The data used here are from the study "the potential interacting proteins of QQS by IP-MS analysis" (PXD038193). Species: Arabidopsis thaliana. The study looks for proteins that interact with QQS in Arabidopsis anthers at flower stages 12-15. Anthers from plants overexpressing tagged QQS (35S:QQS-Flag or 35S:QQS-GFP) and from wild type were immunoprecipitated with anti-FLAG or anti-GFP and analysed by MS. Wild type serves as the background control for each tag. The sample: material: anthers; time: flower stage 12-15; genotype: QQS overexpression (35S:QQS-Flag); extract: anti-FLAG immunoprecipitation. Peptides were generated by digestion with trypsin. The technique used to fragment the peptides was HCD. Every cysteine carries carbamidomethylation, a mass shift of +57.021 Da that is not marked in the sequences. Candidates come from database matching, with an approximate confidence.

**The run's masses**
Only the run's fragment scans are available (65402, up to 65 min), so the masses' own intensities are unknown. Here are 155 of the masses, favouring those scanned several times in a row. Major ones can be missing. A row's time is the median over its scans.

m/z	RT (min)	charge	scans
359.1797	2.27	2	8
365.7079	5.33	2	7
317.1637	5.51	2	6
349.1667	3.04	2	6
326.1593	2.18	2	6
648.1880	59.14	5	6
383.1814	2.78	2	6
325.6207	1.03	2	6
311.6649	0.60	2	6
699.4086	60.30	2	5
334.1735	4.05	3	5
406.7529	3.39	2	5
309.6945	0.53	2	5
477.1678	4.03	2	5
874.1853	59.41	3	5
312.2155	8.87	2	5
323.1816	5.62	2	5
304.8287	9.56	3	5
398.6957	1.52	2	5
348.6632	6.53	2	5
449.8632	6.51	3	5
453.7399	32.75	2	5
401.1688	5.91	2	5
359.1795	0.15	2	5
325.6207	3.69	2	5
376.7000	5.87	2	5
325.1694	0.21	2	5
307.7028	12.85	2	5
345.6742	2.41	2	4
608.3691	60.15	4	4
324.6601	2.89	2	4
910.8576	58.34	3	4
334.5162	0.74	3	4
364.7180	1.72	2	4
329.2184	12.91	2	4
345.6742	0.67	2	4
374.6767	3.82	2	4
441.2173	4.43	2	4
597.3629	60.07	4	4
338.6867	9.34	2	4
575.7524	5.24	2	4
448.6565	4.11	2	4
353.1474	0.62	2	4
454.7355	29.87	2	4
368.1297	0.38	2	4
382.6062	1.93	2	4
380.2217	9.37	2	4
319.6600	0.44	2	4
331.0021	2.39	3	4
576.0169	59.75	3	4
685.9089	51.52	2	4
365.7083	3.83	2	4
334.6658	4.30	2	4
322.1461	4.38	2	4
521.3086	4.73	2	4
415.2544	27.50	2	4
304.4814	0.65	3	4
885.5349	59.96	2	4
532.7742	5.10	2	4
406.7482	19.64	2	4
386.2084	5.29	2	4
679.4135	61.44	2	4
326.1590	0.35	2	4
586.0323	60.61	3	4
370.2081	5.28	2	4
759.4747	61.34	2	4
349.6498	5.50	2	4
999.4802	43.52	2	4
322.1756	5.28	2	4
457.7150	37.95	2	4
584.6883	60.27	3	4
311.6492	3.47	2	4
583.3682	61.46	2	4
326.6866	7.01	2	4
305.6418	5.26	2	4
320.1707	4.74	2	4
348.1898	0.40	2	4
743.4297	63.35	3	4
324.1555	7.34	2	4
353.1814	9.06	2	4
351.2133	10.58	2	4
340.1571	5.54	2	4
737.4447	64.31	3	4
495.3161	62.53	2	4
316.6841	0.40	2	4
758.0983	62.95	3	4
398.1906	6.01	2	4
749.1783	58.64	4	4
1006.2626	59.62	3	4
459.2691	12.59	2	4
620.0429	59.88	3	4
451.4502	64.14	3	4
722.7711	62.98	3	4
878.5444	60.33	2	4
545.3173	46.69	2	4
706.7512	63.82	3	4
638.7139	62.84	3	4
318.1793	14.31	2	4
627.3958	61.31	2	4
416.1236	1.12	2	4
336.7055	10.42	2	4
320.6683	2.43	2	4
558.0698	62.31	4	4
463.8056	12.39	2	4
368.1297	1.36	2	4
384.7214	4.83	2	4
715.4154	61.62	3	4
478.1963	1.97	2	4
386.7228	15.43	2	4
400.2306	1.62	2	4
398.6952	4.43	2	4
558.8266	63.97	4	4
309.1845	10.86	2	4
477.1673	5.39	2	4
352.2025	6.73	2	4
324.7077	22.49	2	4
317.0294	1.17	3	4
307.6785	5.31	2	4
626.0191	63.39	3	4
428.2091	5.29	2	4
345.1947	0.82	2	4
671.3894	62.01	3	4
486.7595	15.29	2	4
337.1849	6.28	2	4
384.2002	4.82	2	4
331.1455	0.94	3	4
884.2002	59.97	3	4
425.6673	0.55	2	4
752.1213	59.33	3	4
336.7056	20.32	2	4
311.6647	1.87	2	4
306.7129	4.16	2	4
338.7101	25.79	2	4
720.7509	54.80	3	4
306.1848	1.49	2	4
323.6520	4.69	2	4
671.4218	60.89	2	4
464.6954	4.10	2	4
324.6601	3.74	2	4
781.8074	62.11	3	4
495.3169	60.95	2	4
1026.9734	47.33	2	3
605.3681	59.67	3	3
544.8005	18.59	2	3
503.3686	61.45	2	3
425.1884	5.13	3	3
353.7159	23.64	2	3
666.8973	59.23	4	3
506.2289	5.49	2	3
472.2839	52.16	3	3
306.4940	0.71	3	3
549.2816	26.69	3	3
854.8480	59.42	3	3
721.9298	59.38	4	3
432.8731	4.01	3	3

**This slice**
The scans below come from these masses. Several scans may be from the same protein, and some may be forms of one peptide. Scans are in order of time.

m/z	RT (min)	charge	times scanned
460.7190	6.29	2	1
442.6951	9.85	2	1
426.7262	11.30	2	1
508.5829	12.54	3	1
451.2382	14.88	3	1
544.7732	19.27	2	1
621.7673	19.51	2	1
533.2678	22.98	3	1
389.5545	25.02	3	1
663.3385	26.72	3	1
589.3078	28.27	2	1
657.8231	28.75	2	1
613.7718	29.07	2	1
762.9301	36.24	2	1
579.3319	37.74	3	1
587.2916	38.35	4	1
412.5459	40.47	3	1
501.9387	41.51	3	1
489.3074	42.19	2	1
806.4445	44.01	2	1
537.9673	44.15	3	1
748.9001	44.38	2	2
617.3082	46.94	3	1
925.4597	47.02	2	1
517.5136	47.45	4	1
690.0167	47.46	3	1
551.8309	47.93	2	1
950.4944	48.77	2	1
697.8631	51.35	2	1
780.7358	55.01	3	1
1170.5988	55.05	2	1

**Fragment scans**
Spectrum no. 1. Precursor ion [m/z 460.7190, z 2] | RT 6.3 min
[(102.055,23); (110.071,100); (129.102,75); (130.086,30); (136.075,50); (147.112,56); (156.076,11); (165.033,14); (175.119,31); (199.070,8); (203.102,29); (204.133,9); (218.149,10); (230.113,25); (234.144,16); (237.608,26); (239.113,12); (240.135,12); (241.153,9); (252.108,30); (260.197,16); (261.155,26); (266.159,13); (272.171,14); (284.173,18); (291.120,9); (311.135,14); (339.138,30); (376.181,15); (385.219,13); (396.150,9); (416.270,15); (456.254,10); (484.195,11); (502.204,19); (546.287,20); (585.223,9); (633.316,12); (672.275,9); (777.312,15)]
Identified fragments:
147.112 → y1 +K
261.155 → y2 +N
376.181 → y3 +D
546.287 → y5 +GI
633.316 → y6 +S
129.102 → y1-H2O
130.086 → y1-NH3
102.055 → a1
Peptide: EGTSGIDNK
Estimated confidence: 99%
From: V-type proton ATPase subunit B3 (VHA-B3, Q8W4E2) (or a close relative)

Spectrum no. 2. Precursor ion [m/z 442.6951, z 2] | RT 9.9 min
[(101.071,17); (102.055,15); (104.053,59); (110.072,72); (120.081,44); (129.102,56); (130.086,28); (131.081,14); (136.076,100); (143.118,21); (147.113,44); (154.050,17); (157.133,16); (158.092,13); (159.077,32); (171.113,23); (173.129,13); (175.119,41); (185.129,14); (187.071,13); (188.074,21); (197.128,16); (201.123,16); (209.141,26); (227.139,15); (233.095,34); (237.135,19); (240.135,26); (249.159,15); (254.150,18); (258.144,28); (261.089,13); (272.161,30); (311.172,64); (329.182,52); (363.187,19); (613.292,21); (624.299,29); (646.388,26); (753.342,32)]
Identified fragments:
147.113 → y1 +K
363.187 → y3 +SE
624.299 → y5 +NF
753.342 → y6 +E
261.089 → b2 +ME
129.102 → y1-H2O
130.086 → y1-NH3
258.144 → y2-H2O
233.095 → a2
102.055 → Imm-E
104.053 → Imm-M
120.081 → Imm-F
Peptide: MENFSEK
Estimated confidence: 95%
From: Methylesterase 2 (MES2, O80476)

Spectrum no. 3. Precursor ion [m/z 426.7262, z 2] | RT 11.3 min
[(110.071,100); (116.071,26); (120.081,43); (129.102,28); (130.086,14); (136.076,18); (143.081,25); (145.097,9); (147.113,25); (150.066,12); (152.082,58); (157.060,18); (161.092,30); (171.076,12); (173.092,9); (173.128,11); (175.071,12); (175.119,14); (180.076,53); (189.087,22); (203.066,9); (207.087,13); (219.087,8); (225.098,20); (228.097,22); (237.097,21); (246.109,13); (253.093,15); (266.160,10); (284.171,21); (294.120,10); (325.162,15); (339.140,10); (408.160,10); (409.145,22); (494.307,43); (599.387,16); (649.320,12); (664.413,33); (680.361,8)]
Identified fragments:
147.113 → y1 +K
649.320 → b6
129.102 → y1-H2O
130.086 → y1-NH3
325.162 → y6-NH3(2+)
136.076 → Imm-Y
Peptide: VSAVYEGK
Estimated confidence: 35%
From: Uncharacterized protein (MXI10.12, Q9FF22), if the peptide is right

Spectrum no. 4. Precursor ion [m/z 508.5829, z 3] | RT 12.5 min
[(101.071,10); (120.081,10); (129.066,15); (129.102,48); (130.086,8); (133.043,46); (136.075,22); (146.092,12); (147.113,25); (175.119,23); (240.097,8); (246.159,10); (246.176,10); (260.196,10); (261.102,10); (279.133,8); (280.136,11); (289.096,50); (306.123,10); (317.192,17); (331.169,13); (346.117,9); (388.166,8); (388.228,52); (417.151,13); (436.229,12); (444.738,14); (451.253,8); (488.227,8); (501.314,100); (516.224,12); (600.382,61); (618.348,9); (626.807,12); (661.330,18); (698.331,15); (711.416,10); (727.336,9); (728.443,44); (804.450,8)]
Identified fragments:
147.113 → y1 +K
698.331 → y6
727.336 → b7
129.102 → y1-H2O
130.086 → y1-NH3
136.075 → Imm-Y
Peptide: RPGDAETVYASTEK
Estimated confidence: 60%
From: UDP-glucose 4-epimerase 4 (UGE4, Q9C7W7), if the peptide is right
Likely also present: AGCQVIAAAR, 2+, precursor 508.77. Ions: b2 129.066, y1 175.119, b3 289.096, y3 317.192, y4 388.228, y5 501.314, b5 516.224, y6 600.382, y7 728.443

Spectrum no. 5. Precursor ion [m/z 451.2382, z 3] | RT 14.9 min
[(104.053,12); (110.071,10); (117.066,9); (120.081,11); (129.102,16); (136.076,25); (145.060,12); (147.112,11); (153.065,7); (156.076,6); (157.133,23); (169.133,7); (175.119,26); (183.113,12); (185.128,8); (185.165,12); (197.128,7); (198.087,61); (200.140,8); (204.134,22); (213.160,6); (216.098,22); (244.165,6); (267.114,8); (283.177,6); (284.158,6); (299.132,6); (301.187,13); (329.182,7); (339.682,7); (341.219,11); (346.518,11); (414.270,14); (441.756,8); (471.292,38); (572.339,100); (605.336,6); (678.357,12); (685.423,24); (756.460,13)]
Identified fragments:
147.112 → y1 +K
244.165 → y2 +P
678.357 → y6
339.682 → y6(2+)
346.518 → y9(3+) +PVY
129.102 → y1-H2O
200.140 → a2
110.071 → Imm-H
136.076 → Imm-Y
Peptide: QVSPVYPHEAPK
Estimated confidence: 40%
From: NEDD8-conjugating enzyme Ubc12 (RCE1, Q9SDY5), if the peptide is right

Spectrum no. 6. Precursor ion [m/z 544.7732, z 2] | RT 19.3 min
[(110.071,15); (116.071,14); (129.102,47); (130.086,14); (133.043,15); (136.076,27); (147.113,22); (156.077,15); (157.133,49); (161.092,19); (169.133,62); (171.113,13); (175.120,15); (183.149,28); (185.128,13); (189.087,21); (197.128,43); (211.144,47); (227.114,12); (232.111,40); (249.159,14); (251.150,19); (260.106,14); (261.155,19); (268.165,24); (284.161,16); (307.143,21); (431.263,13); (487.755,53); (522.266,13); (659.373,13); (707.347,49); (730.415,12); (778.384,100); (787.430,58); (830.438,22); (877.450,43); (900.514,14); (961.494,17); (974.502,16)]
Identified fragments:
156.077 → y1 +H
227.114 → y2 +A
185.128 → b2 +AI
157.133 → a2
110.071 → Imm-H
136.076 → Imm-Y
Peptide: AINSAYIEAH
Estimated confidence: 30%
Runners-up: APSCIEGGLGK, 15%
The fragments do not clearly separate these candidates.
From: ATP-dependent 6-phosphofructokinase 5, chloroplastic (PFK5, Q8VYN6), if the peptide is right

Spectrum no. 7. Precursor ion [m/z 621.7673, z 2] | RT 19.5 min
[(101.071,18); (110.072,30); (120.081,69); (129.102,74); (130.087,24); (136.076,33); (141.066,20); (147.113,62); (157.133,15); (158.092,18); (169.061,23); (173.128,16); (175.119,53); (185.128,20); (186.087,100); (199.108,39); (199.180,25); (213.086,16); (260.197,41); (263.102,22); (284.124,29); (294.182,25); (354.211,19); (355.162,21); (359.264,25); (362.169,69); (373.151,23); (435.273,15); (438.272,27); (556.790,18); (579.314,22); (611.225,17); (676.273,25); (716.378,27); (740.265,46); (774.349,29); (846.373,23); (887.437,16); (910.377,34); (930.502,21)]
Identified fragments:
175.119 → y1 +R
611.225 → y4 +EM[Oxidation]C
740.265 → y5 +E
910.377 → y7 +GI
186.087 → b2 +AN
676.273 → y5-CH4SO
846.373 → y7-CH4SO
169.061 → b2-NH3
373.151 → b4-NH3
158.092 → a2
120.081 → Imm-F
Peptide: ANFGIEEM[Oxidation]CR
Estimated confidence: 99%
From: UDP-glucose 4-epimerase 4 (UGE4, Q9C7W7)

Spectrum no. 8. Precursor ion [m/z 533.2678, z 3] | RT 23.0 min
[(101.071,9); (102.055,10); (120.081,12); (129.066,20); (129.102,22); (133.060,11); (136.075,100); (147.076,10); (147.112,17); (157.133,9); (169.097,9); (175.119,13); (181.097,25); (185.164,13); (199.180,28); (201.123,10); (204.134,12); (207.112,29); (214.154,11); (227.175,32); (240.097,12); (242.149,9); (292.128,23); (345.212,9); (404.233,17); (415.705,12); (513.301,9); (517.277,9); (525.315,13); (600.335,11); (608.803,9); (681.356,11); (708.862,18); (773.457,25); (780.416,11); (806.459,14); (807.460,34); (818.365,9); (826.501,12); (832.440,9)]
Identified fragments:
147.112 → y1 +K
818.365 → y7
681.356 → b6
780.416 → b7 +V
129.102 → y1-H2O
102.055 → Imm-E
136.075 → Imm-Y
Peptide: TLHSELVYNYSGSK
Estimated confidence: 60%
From: At4g34412 (At4g34412, Q6NMZ4), if the peptide is right

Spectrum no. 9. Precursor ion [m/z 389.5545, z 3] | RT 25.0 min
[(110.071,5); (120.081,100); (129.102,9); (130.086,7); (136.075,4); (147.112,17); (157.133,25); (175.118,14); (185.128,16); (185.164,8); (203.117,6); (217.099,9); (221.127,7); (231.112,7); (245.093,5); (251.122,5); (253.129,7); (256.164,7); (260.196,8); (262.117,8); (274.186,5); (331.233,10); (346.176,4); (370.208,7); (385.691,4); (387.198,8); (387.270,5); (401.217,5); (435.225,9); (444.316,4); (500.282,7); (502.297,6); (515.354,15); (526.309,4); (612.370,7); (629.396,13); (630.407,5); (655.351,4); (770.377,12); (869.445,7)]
Identified fragments:
175.118 → y1 +R
526.309 → y4 +HLT
655.351 → y5 +E
770.377 → y6 +D
385.691 → y6(2+)
869.445 → y7 +V
435.225 → y7(2+)
185.128 → b2 +LA
157.133 → a2
110.071 → Imm-H
Peptide: LAIVDEHLTR
Estimated confidence: 99%
From: Methionine S-methyltransferase (MMT1, Q9LTB2)
Likely also present: FNALAIK, 2+, precursor 388.74. Ions: y1 147.112, y2 260.196, b2 262.117, y3 331.233, y4 444.316, y5 515.354, y6 629.396

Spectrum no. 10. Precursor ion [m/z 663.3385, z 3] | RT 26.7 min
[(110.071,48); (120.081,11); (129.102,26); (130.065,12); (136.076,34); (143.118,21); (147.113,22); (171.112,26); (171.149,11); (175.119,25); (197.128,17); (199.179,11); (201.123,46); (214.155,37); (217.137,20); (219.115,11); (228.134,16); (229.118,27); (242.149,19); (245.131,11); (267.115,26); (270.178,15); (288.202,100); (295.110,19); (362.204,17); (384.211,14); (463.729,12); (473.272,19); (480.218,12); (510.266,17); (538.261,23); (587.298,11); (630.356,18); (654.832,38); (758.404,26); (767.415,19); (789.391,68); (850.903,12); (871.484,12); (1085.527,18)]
Identified fragments:
175.119 → y1 +R
288.202 → y2 +L
630.356 → y5 +QVD
767.415 → y6 +H
384.211 → y6(2+)
587.298 → y16(3+)
229.118 → b2 +DL
850.903 → b16(2+)
201.123 → a2
242.149 → internal LAG
480.218 → internal HQVD
110.071 → Imm-H
Peptide: DLAGDHGQNLTVHQVDLR
Estimated confidence: 90%
From: UDP-glucose 4-epimerase 4 (UGE4, Q9C7W7)

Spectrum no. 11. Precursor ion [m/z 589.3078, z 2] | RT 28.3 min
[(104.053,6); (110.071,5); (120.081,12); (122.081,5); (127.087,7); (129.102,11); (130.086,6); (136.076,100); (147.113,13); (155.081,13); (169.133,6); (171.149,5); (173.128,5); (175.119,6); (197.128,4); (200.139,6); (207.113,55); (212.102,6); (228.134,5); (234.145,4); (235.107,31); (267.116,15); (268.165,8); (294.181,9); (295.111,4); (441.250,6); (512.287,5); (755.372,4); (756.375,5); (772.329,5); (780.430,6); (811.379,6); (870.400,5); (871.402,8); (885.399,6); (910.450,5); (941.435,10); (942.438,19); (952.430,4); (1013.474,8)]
Identified fragments:
147.113 → y1 +K
234.145 → y2 +S
811.379 → y7
910.450 → y8 +V
155.081 → b2 +GP
268.165 → b3 +L
129.102 → y1-H2O
130.086 → y1-NH3
127.087 → a2
120.081 → Imm-F
Peptide: GPLVEATEFSK
Estimated confidence: 99%
From: Sister chromatid cohesion protein PDS5 homolog E (PDS5E, Q9S9P0)
Likely also present: YAADQDAFFK, 2+, precursor 588.27. Ions: b2 235.107, y2 294.181, y3 441.250, y4 512.287, y6 755.372, y7 870.400, y8 941.435

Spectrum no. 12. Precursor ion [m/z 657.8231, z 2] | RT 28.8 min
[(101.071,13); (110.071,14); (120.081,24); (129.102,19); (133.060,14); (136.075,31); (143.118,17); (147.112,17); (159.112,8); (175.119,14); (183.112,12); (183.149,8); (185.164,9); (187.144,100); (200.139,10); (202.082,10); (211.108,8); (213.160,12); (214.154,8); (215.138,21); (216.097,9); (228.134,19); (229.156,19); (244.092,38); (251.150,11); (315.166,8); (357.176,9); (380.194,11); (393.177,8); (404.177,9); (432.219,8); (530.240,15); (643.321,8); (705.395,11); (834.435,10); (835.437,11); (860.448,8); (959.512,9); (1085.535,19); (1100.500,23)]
Identified fragments:
147.112 → y1 +K
393.177 → y3 +MD
530.240 → y4 +H
643.321 → y5 +L
1100.500 → y9
215.138 → b2 +TI
129.102 → y1-H2O
187.144 → a2
110.071 → Imm-H
Peptide: TIDNDILHMDK
Estimated confidence: 99%
From: ATP-dependent 6-phosphofructokinase 5, chloroplastic (PFK5, Q8VYN6)
Likely also present: DQIVDLTVGNNK, 2+, precursor 658.35. Ions: b2 244.092, b3 357.176, y4 432.219, y8 860.448, y9 959.512

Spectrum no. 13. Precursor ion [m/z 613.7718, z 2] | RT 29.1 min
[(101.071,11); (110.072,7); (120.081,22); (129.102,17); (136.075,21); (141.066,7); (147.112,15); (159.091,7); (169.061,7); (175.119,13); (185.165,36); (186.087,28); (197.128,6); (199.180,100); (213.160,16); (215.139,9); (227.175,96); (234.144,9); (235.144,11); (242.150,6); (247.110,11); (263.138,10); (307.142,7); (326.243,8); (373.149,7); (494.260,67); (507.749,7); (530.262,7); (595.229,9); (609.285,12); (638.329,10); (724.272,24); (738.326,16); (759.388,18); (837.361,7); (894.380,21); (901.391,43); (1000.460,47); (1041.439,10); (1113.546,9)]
Compared with scan 7, this peptide measures about 15.99 Da lighter. Recurring here: scan 7's b2 and y1. Shifted by that mass: scan 7's y4 to 595.229, y5 to 724.272, y7 to 894.380.
Identified fragments:
175.119 → y1 +R
595.229 → y4 +EMC
724.272 → y5 +E
837.361 → y6 +I
894.380 → y7 +G
1041.439 → y8 +F
186.087 → b2 +AN
169.061 → b2-NH3
373.149 → b4-NH3
120.081 → Imm-F
Peptide: ANFGIEEMCR
Estimated confidence: 99%
From: UDP-glucose 4-epimerase 4 (UGE4, Q9C7W7)

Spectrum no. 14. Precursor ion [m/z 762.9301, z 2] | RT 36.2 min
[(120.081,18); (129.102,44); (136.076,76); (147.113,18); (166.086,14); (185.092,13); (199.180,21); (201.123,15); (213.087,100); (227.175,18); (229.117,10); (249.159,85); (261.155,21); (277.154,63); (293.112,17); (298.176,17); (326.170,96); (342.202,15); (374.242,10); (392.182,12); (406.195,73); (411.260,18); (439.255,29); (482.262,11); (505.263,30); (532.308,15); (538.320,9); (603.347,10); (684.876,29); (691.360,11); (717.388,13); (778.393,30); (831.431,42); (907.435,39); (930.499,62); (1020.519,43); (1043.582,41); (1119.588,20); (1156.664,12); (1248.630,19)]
Identified fragments:
147.113 → y1 +K
261.155 → y2 +N
374.242 → y3 +I
532.308 → y5 +GT
603.347 → y6 +A
717.388 → y7 +N
831.431 → y8 +N
930.499 → y9 +V
1043.582 → y10 +I
1156.664 → y11 +I
684.876 → y13(2+) +PD
482.262 → b5
129.102 → a2
326.170 → internal PDI
342.202 → internal DII
439.255 → internal PDII
538.320 → internal PDIIV
Peptide: GVPDIIVNNAGTINK
Estimated confidence: 90%
From: NADPH-dependent pterin aldehyde reductase (At1g10310, Q9SY73)
Likely also present: LYEVLESSVVSGDK, 2+, precursor 762.89. Ions: b2 277.154, b3 406.195, b4 505.263, y7 691.360, y8 778.393, y9 907.435, b9 1020.519, b10 1119.588, y12 1248.630

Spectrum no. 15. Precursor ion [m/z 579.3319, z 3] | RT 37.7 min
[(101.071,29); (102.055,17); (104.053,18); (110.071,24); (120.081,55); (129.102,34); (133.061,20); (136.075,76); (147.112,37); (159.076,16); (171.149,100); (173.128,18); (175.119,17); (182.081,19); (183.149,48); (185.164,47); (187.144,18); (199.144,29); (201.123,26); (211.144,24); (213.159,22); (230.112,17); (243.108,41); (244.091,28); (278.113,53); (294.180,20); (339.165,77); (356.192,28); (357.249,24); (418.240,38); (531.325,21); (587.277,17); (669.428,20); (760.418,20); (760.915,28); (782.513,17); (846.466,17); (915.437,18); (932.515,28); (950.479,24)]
Identified fragments:
175.119 → y1 +R
418.240 → y4 +GVS
531.325 → y5 +L
932.515 → y10
199.144 → b2 +VV
760.418 → y15-H2O(2+)
760.915 → y15-NH3(2+)
171.149 → a2
356.192 → internal QNI
101.071 → Imm-Q
110.071 → Imm-H
Peptide: VVQNIHLSGGSLLGVSR
Estimated confidence: 90%
From: ATP-dependent 6-phosphofructokinase 5, chloroplastic (PFK5, Q8VYN6)

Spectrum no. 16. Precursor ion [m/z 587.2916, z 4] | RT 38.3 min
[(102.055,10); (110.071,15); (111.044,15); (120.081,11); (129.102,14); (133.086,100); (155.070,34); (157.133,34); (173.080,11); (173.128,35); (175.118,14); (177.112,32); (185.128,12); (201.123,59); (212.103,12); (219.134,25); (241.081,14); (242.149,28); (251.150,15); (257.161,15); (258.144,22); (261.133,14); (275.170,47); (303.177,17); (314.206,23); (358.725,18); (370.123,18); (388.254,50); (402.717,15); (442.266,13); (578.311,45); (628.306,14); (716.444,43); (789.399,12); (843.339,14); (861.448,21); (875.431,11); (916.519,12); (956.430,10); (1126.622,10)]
Identified fragments: none made
Peptide: unknown

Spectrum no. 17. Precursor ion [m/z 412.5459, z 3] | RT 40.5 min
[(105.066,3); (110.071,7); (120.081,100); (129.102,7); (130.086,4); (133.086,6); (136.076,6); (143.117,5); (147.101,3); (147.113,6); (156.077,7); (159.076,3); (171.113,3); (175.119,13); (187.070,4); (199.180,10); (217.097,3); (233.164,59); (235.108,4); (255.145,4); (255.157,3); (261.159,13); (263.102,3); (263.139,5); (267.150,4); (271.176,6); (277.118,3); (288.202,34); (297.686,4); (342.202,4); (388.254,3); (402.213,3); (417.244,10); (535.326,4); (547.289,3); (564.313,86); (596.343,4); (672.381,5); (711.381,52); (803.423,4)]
Identified fragments:
147.113 → y1 +K
388.254 → y4 +AGL
535.326 → y5 +F
672.381 → y6 +H
803.423 → y7 +M
402.213 → y7(2+)
263.102 → b2 +FD
129.102 → y1-H2O
130.086 → y1-NH3
235.108 → a2
110.071 → Imm-H
120.081 → Imm-F
Peptide: FDAVMHFAGLK
Estimated confidence: 99%
From: UDP-glucose 4-epimerase 4 (UGE4, Q9C7W7)

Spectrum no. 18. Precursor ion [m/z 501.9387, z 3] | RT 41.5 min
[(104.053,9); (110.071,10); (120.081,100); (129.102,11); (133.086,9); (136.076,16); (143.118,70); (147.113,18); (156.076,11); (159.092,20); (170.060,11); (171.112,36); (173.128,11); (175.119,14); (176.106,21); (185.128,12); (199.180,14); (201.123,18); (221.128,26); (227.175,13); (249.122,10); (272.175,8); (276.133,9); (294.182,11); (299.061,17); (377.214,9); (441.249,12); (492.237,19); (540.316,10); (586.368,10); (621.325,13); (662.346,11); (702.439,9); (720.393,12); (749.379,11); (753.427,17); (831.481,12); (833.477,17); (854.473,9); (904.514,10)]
Identified fragments:
175.119 → y1 +R
377.214 → y3 +TT
492.237 → y4 +D
662.346 → y6 +GI
749.379 → y7 +S
201.123 → b2 +VT
173.128 → a2
Peptide: VTALDLAASGIDTTR
Estimated confidence: 90%
From: Methylesterase 2 (MES2, O80476)

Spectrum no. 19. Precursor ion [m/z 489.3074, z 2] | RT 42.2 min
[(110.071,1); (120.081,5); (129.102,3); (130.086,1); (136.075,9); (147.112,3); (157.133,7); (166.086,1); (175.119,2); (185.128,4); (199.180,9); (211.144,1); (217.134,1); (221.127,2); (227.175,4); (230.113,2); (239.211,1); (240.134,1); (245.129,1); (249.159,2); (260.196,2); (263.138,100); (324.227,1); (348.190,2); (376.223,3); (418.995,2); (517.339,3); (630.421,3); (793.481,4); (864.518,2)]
Identified fragments:
147.112 → y1 +K
260.196 → y2 +L
517.339 → y5 +ASV
630.421 → y6 +L
793.481 → y7 +Y
864.518 → y8 +A
185.128 → b2 +LA
348.190 → b3 +Y
129.102 → y1-H2O
130.086 → y1-NH3
157.133 → a2
136.075 → Imm-Y
Peptide: LAYLASVLK
Estimated confidence: 99%
From: Methionine S-methyltransferase (MMT1, Q9LTB2)

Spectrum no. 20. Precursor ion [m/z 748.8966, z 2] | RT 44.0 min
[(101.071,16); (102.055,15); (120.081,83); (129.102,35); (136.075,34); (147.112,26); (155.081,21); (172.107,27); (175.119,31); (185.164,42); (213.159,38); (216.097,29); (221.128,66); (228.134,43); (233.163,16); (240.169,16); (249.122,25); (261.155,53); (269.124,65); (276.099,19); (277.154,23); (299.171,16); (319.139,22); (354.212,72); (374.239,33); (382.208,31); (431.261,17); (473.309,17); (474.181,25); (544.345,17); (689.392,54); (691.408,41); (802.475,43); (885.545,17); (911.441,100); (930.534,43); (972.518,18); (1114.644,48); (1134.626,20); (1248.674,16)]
Identified fragments:
175.119 → y1 +R
689.392 → y7
802.475 → y8 +L
930.534 → y9 +Q
1134.626 → y11 +GF
1248.674 → y12 +N
249.122 → b2 +TF
221.128 → a2
228.134 → internal AGV
319.139 → internal FNG
101.071 → Imm-Q
120.081 → Imm-F
Peptide: TFNGFQLSTAGVVR
Estimated confidence: 90%
From: Uncharacterized protein (Q9LHM0)
Likely also present: GGPGITQADLLVINK, 2+, precursor 748.43. Ions: y1 147.112, y2 261.155, b4 269.124, y3 374.239, b5 382.208, y4 473.309, y10 1114.644

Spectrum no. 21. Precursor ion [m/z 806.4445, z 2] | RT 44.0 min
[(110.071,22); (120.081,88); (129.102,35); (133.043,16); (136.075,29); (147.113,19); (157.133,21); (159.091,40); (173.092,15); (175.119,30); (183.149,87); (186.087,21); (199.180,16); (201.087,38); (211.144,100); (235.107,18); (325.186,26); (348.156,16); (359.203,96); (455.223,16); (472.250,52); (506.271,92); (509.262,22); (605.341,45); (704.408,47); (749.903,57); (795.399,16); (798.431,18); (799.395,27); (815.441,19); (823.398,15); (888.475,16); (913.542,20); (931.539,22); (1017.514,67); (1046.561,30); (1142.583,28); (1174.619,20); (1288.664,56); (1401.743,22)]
Identified fragments:
175.119 → y1 +R
359.203 → y3 +PS
506.271 → y4 +F
605.341 → y5 +V
704.408 → y6 +V
931.539 → y8 +NI
1046.561 → y9 +D
1174.619 → y10 +Q
1288.664 → y11 +N
1401.743 → y12 +I
749.903 → y13(2+) +P
211.144 → b2 +IP
795.399 → b7
183.149 → a2
325.186 → internal PIN
120.081 → Imm-F
Peptide: IPINQDNIVVFPSR
Estimated confidence: 99%
From: Methionine S-methyltransferase (MMT1, Q9LTB2)

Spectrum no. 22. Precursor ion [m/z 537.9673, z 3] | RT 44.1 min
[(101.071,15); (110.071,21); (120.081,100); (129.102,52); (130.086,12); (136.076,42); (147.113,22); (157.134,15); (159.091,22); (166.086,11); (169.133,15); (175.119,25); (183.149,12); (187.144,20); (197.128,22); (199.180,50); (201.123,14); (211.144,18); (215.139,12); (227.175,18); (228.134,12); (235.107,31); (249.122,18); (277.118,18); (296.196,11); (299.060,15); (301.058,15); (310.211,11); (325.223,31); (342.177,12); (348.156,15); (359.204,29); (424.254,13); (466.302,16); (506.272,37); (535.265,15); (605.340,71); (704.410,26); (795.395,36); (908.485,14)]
The same neutral mass as scan 21, in a different charge state and at about the same time. The peaks in common include that scan's b2, b7, y1, y3, y4, y5 and y6.
Identified fragments:
175.119 → y1 +R
359.204 → y3 +PS
506.272 → y4 +F
605.340 → y5 +V
704.410 → y6 +V
211.144 → b2 +IP
795.395 → b7
908.485 → b8 +I
342.177 → y3-NH3
183.149 → a2
101.071 → Imm-Q
120.081 → Imm-F
Peptide: IPINQDNIVVFPSR
Estimated confidence: 99%
From: Methionine S-methyltransferase (MMT1, Q9LTB2)

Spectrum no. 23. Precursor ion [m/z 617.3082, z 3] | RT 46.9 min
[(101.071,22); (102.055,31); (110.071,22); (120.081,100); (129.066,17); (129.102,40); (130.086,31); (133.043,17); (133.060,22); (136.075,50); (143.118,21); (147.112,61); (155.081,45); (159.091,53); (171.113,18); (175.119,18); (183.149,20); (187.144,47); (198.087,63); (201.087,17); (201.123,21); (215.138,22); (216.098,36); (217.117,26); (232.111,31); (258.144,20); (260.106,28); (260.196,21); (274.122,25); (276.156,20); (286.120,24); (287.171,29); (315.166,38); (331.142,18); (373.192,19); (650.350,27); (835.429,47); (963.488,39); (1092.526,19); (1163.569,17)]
Identified fragments:
147.112 → y1 +K
276.156 → y2 +E
650.350 → y5 +NFL
835.429 → y7 +GQ
963.488 → y9 +GA
1092.526 → y10 +E
1163.569 → y11 +A
216.098 → b3 +GSA
315.166 → b4 +V
129.102 → y1-H2O
130.086 → y1-NH3
258.144 → y2-H2O
198.087 → b3-H2O
287.171 → a4
129.066 → internal GA
143.118 → internal AV-CO
171.113 → internal AV
201.087 → internal AE
232.111 → internal CV-CO
260.106 → internal CV
274.122 → internal IC
331.142 → internal CVA
373.192 → internal VIC
101.071 → Imm-Q
102.055 → Imm-E
120.081 → Imm-F
133.043 → Imm-C(cam)
Peptide: GSAVICVAEGAGQNFLEK
Estimated confidence: 99%
From: ATP-dependent 6-phosphofructokinase 5, chloroplastic (PFK5, Q8VYN6)

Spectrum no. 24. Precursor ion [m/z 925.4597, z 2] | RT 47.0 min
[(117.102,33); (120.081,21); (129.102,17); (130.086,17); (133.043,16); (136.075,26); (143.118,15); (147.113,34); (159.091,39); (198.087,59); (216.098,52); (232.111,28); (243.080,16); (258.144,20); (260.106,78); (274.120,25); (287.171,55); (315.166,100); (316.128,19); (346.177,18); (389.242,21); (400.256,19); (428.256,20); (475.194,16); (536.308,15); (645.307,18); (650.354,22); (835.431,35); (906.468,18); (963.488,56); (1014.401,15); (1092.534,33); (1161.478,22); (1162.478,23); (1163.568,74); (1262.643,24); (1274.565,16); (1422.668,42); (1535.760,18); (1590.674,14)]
The same neutral mass as scan 23, at another charge and at about the same time. Shared peaks include scan 23's b3, b4, y1, y5, y7, y9, y10 and y11.
Identified fragments:
147.113 → y1 +K
389.242 → y3 +LE
536.308 → y4 +F
650.354 → y5 +N
835.431 → y7 +GQ
906.468 → y8 +A
963.488 → y9 +G
1092.534 → y10 +E
1163.568 → y11 +A
1262.643 → y12 +V
1422.668 → y13 +C
1535.760 → y14 +I
216.098 → b3 +GSA
315.166 → b4 +V
428.256 → b5 +I
129.102 → y1-H2O
130.086 → y1-NH3
258.144 → y2-H2O
198.087 → b3-H2O
287.171 → a4
400.256 → a5
232.111 → internal CV-CO
260.106 → internal CV
274.120 → internal IC
120.081 → Imm-F
133.043 → Imm-C(cam)
Peptide: GSAVICVAEGAGQNFLEK
Estimated confidence: 99%
From: ATP-dependent 6-phosphofructokinase 5, chloroplastic (PFK5, Q8VYN6)

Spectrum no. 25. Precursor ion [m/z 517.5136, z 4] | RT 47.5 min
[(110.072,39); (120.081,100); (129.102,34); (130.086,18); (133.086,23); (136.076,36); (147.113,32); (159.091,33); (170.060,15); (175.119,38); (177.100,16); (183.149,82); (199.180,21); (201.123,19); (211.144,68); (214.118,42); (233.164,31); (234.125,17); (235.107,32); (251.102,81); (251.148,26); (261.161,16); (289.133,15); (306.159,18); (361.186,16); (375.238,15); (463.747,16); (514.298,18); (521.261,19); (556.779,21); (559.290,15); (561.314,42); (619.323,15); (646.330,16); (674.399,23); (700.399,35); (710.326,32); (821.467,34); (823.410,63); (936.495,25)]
Identified fragments:
147.113 → y1 +K
619.323 → y5
463.747 → y8(2+) +GHI
521.261 → y9(2+) +D
556.779 → y10(2+) +A
559.290 → y15(3+)
129.102 → y1-H2O
130.086 → y1-NH3
251.102 → a2
110.072 → Imm-H
136.076 → Imm-Y
Peptide: DYIHVVDLADGHICALQK
Estimated confidence: 90%
From: UDP-glucose 4-epimerase 4 (UGE4, Q9C7W7)

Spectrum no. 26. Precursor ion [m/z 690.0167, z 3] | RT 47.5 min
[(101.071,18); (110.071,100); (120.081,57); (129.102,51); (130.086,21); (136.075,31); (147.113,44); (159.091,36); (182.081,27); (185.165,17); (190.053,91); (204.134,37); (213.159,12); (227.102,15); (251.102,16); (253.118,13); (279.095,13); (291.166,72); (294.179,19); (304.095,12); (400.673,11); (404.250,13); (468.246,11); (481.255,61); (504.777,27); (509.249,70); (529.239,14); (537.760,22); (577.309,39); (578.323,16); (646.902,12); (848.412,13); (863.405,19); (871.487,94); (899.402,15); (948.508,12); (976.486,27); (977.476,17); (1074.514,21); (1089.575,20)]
Identified fragments:
147.113 → y1 +K
279.095 → b2 +DY
529.239 → b4 +IH
129.102 → y1-H2O
130.086 → y1-NH3
251.102 → a2
101.071 → Imm-Q
110.071 → Imm-H
136.075 → Imm-Y
Peptide: DYIHVVDLADGHICALQK selected as M+1
Estimated confidence: 50%
From: UDP-glucose 4-epimerase 4 (UGE4, Q9C7W7), if the peptide is right

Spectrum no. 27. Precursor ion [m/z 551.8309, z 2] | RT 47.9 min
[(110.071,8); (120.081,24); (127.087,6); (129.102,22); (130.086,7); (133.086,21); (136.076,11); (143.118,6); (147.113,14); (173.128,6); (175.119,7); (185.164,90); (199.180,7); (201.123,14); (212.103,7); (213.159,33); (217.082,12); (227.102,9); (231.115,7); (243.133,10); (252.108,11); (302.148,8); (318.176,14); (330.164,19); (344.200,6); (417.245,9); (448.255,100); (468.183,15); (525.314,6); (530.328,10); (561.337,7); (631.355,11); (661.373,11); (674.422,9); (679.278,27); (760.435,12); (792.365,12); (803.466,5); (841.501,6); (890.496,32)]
Identified fragments:
147.113 → y1 +K
448.255 → y4 +PGF
561.337 → y5 +I
674.422 → y6 +L
803.466 → y7 +E
890.496 → y8 +S
213.159 → b2 +VL
129.102 → y1-H2O
130.086 → y1-NH3
185.164 → a2
173.128 → internal LS-CO
201.123 → internal LS
217.082 → internal SE
243.133 → internal EL
302.148 → internal PGF
330.164 → internal LSE
120.081 → Imm-F
Peptide: VLSELIPGFK
Estimated confidence: 99%
From: Uncharacterized protein (Q9LHM0)
Likely also present: NHTDPNIVVMLVGNK, 3+, precursor 550.96. Ions: b2 252.108, y3 318.176, y4 417.245, b4 468.183, y5 530.328, y6 661.373, b6 679.278, y7 760.435, b7 792.365

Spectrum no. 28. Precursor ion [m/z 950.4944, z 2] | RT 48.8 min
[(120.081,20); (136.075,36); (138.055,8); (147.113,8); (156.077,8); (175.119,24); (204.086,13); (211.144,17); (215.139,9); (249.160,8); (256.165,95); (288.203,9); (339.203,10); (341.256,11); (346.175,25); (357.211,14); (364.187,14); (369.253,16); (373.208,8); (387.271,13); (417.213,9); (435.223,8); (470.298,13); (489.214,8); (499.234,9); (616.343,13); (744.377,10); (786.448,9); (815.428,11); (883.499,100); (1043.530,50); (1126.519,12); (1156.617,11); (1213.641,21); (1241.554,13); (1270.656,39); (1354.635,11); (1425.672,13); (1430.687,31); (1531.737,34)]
Identified fragments:
175.119 → y1 +R
288.203 → y2 +I
387.271 → y3 +V
616.343 → y5 +ND
786.448 → y7 +GL
883.499 → y8 +P
1043.530 → y9 +C
1156.617 → y10 +L
1213.641 → y11 +G
1270.656 → y12 +G
1430.687 → y13 +C
1531.737 → y14 +T
256.165 → b3 +AAI
369.253 → b4 +I
470.298 → b5 +T
744.377 → b8 +CGG
341.256 → a4
215.139 → internal IT
Peptide: AAIITCGGLCPGLNDVIR
Estimated confidence: 99%
From: ATP-dependent 6-phosphofructokinase 5, chloroplastic (PFK5, Q8VYN6)
Likely also present: LSYIALDYEQELETSK, 2+, precursor 951.47. Ions: y1 147.113, b3 364.187, y10 1241.554, y11 1354.635, y12 1425.672

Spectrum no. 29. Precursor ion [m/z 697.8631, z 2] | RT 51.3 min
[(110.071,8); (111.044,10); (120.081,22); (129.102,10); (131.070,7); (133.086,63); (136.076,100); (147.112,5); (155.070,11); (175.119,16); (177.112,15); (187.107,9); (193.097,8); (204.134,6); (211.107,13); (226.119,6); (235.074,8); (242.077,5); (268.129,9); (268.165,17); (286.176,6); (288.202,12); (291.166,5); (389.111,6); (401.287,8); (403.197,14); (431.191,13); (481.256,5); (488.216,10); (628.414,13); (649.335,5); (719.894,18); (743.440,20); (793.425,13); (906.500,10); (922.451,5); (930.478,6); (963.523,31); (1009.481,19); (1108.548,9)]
Identified fragments:
175.119 → y1 +R
649.335 → y5
922.451 → y7 +CL
1009.481 → y8 +S
1108.548 → y9 +V
187.107 → b2 +VS
286.176 → b3 +V
268.165 → b3-H2O
Peptide: VSVVSCLTEIMR selected as M+1
Estimated confidence: 90%
From: Sister chromatid cohesion protein PDS5 homolog E (PDS5E, Q9S9P0)

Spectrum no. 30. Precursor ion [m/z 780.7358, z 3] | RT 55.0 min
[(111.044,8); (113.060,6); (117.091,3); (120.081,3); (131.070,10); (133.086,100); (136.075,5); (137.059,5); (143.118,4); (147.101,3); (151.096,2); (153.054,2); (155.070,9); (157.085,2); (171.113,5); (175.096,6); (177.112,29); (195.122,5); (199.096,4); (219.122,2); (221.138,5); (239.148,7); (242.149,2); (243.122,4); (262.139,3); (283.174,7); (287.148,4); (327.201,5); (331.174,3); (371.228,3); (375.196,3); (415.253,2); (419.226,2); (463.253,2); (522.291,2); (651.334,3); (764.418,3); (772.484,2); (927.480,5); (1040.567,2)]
Identified fragments:
262.139 → y2 +DK
522.291 → y4 +FL
651.334 → y5 +E
764.418 → y6 +L
927.480 → y7 +Y
1040.567 → y8 +L
171.113 → b2 +AV
327.201 → b4 +VG
143.118 → a2
120.081 → Imm-F
136.075 → Imm-Y
Peptide: AVVGEEALSSEDLLYLEFLDK
Estimated confidence: 90%
From: V-type proton ATPase subunit B3 (VHA-B3, Q8W4E2) (or a close relative)

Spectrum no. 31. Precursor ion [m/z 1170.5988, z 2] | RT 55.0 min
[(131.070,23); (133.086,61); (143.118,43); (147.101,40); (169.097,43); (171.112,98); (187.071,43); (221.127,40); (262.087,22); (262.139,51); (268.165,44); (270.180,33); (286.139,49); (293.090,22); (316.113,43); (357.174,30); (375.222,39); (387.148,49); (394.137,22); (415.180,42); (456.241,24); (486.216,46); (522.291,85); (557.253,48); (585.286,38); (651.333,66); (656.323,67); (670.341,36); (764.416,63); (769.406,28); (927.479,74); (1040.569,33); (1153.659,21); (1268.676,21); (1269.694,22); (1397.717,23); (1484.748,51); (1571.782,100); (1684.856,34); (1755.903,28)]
The same neutral mass as scan 30, in a different charge state and at about the same time. The peaks in common include scan 30's b2, y2, y4, y5, y6, y7 and y8.
Identified fragments:
262.139 → y2 +DK
375.222 → y3 +L
522.291 → y4 +F
651.333 → y5 +E
764.416 → y6 +L
927.479 → y7 +Y
1040.569 → y8 +L
1268.676 → y10 +DL
1397.717 → y11 +E
1484.748 → y12 +S
1571.782 → y13 +S
1684.856 → y14 +L
1755.903 → y15 +A
171.112 → b2 +AV
270.180 → b3 +V
456.241 → b5 +GE
585.286 → b6 +E
656.323 → b7 +A
769.406 → b8 +L
143.118 → a2
187.071 → internal GE
286.139 → internal VGE
316.113 → internal GEE
387.148 → internal GEEA
415.180 → internal VGEE
Peptide: AVVGEEALSSEDLLYLEFLDK
Estimated confidence: 99%
From: V-type proton ATPase subunit B3 (VHA-B3, Q8W4E2) (or a close relative)

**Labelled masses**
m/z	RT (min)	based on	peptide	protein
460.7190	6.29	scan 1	EGTSGIDNK	VHA-B3 (or a close relative)
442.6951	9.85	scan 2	MENFSEK	MES2
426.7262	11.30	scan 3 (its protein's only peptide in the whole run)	VSAVYEGK (only a guess)	MXI10.12, if the peptide is right (rests on one peptide)
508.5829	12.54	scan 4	RPGDAETVYASTEK (uncertain)	UGE4, if the peptide is right
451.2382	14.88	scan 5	QVSPVYPHEAPK (only a guess)	RCE1, if the peptide is right
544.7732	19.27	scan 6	AINSAYIEAH (only a guess)	PFK5, if the peptide is right
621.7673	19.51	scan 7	ANFGIEEM[Oxidation]CR	UGE4
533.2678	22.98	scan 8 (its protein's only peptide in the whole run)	TLHSELVYNYSGSK (uncertain)	At4g34412 (Q6NMZ4), if the peptide is right (rests on one peptide)
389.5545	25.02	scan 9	LAIVDEHLTR	MMT1
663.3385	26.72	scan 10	DLAGDHGQNLTVHQVDLR	UGE4
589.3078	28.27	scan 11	GPLVEATEFSK	PDS5E
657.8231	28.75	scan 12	TIDNDILHMDK	PFK5
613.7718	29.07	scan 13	ANFGIEEMCR	UGE4
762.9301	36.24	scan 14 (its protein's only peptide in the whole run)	GVPDIIVNNAGTINK	At1g10310 (rests on one peptide)
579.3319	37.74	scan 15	VVQNIHLSGGSLLGVSR	PFK5
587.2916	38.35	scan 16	unassigned	-
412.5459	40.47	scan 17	FDAVMHFAGLK	UGE4
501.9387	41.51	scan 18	VTALDLAASGIDTTR	MES2
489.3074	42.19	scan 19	LAYLASVLK	MMT1
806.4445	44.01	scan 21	IPINQDNIVVFPSR	MMT1
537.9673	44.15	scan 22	IPINQDNIVVFPSR	MMT1
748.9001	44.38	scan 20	TFNGFQLSTAGVVR	Uncharacterized protein (Q9LHM0)
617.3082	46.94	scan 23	GSAVICVAEGAGQNFLEK	PFK5
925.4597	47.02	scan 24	GSAVICVAEGAGQNFLEK	PFK5
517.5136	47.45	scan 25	DYIHVVDLADGHICALQK	UGE4
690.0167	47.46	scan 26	DYIHVVDLADGHICALQK selected as M+1 (uncertain)	UGE4, if the peptide is right
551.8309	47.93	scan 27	VLSELIPGFK	Uncharacterized protein (Q9LHM0)
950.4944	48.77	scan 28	AAIITCGGLCPGLNDVIR	PFK5
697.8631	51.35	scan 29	VSVVSCLTEIMR selected as M+1	PDS5E
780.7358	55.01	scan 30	AVVGEEALSSEDLLYLEFLDK	VHA-B3 (or a close relative)
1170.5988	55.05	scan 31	AVVGEEALSSEDLLYLEFLDK	VHA-B3 (or a close relative)

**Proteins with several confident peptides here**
- Scans 1, 30 and 31: 2 peptides of V-type proton ATPase subunit B3 (VHA-B3, Q8W4E2). These scans cover residues 72-80 and 414-434 of its 487 residues. Each could also come from a close relative.
- Scans 2 and 18: 2 peptides of Methylesterase 2 (MES2, O80476). These scans cover residues 37-51 and 192-198 of its 263 residues.
- Scans 7, 10, 13, 17 and 25: 4 peptides of UDP-glucose 4-epimerase 4 (UGE4, Q9C7W7). These scans cover residues 48-65, 79-89, 236-253 and 319-328 of its 348 residues. Scans 4 and 26 may belong here too.
- Scans 9, 19, 21 and 22: 3 peptides of Methionine S-methyltransferase (MMT1, Q9LTB2). These scans cover residues 403-411, 441-454 and 469-478 of its 1071 residues.
- Scans 11 and 29: 2 peptides of Sister chromatid cohesion protein PDS5 homolog E (PDS5E, Q9S9P0). These scans cover residues 2-12 and 81-92 of its 990 residues.
- Scans 12, 15, 23, 24 and 28: 4 peptides of ATP-dependent 6-phosphofructokinase 5, chloroplastic (PFK5, Q8VYN6). These scans cover residues 182-199, 237-253, 307-317 and 400-417 of its 537 residues. Scan 6 may belong here too.
- Scans 20 and 27: 2 peptides of Uncharacterized protein (Q9LHM0). These scans cover residues 239-252 and 739-748 of its 769 residues.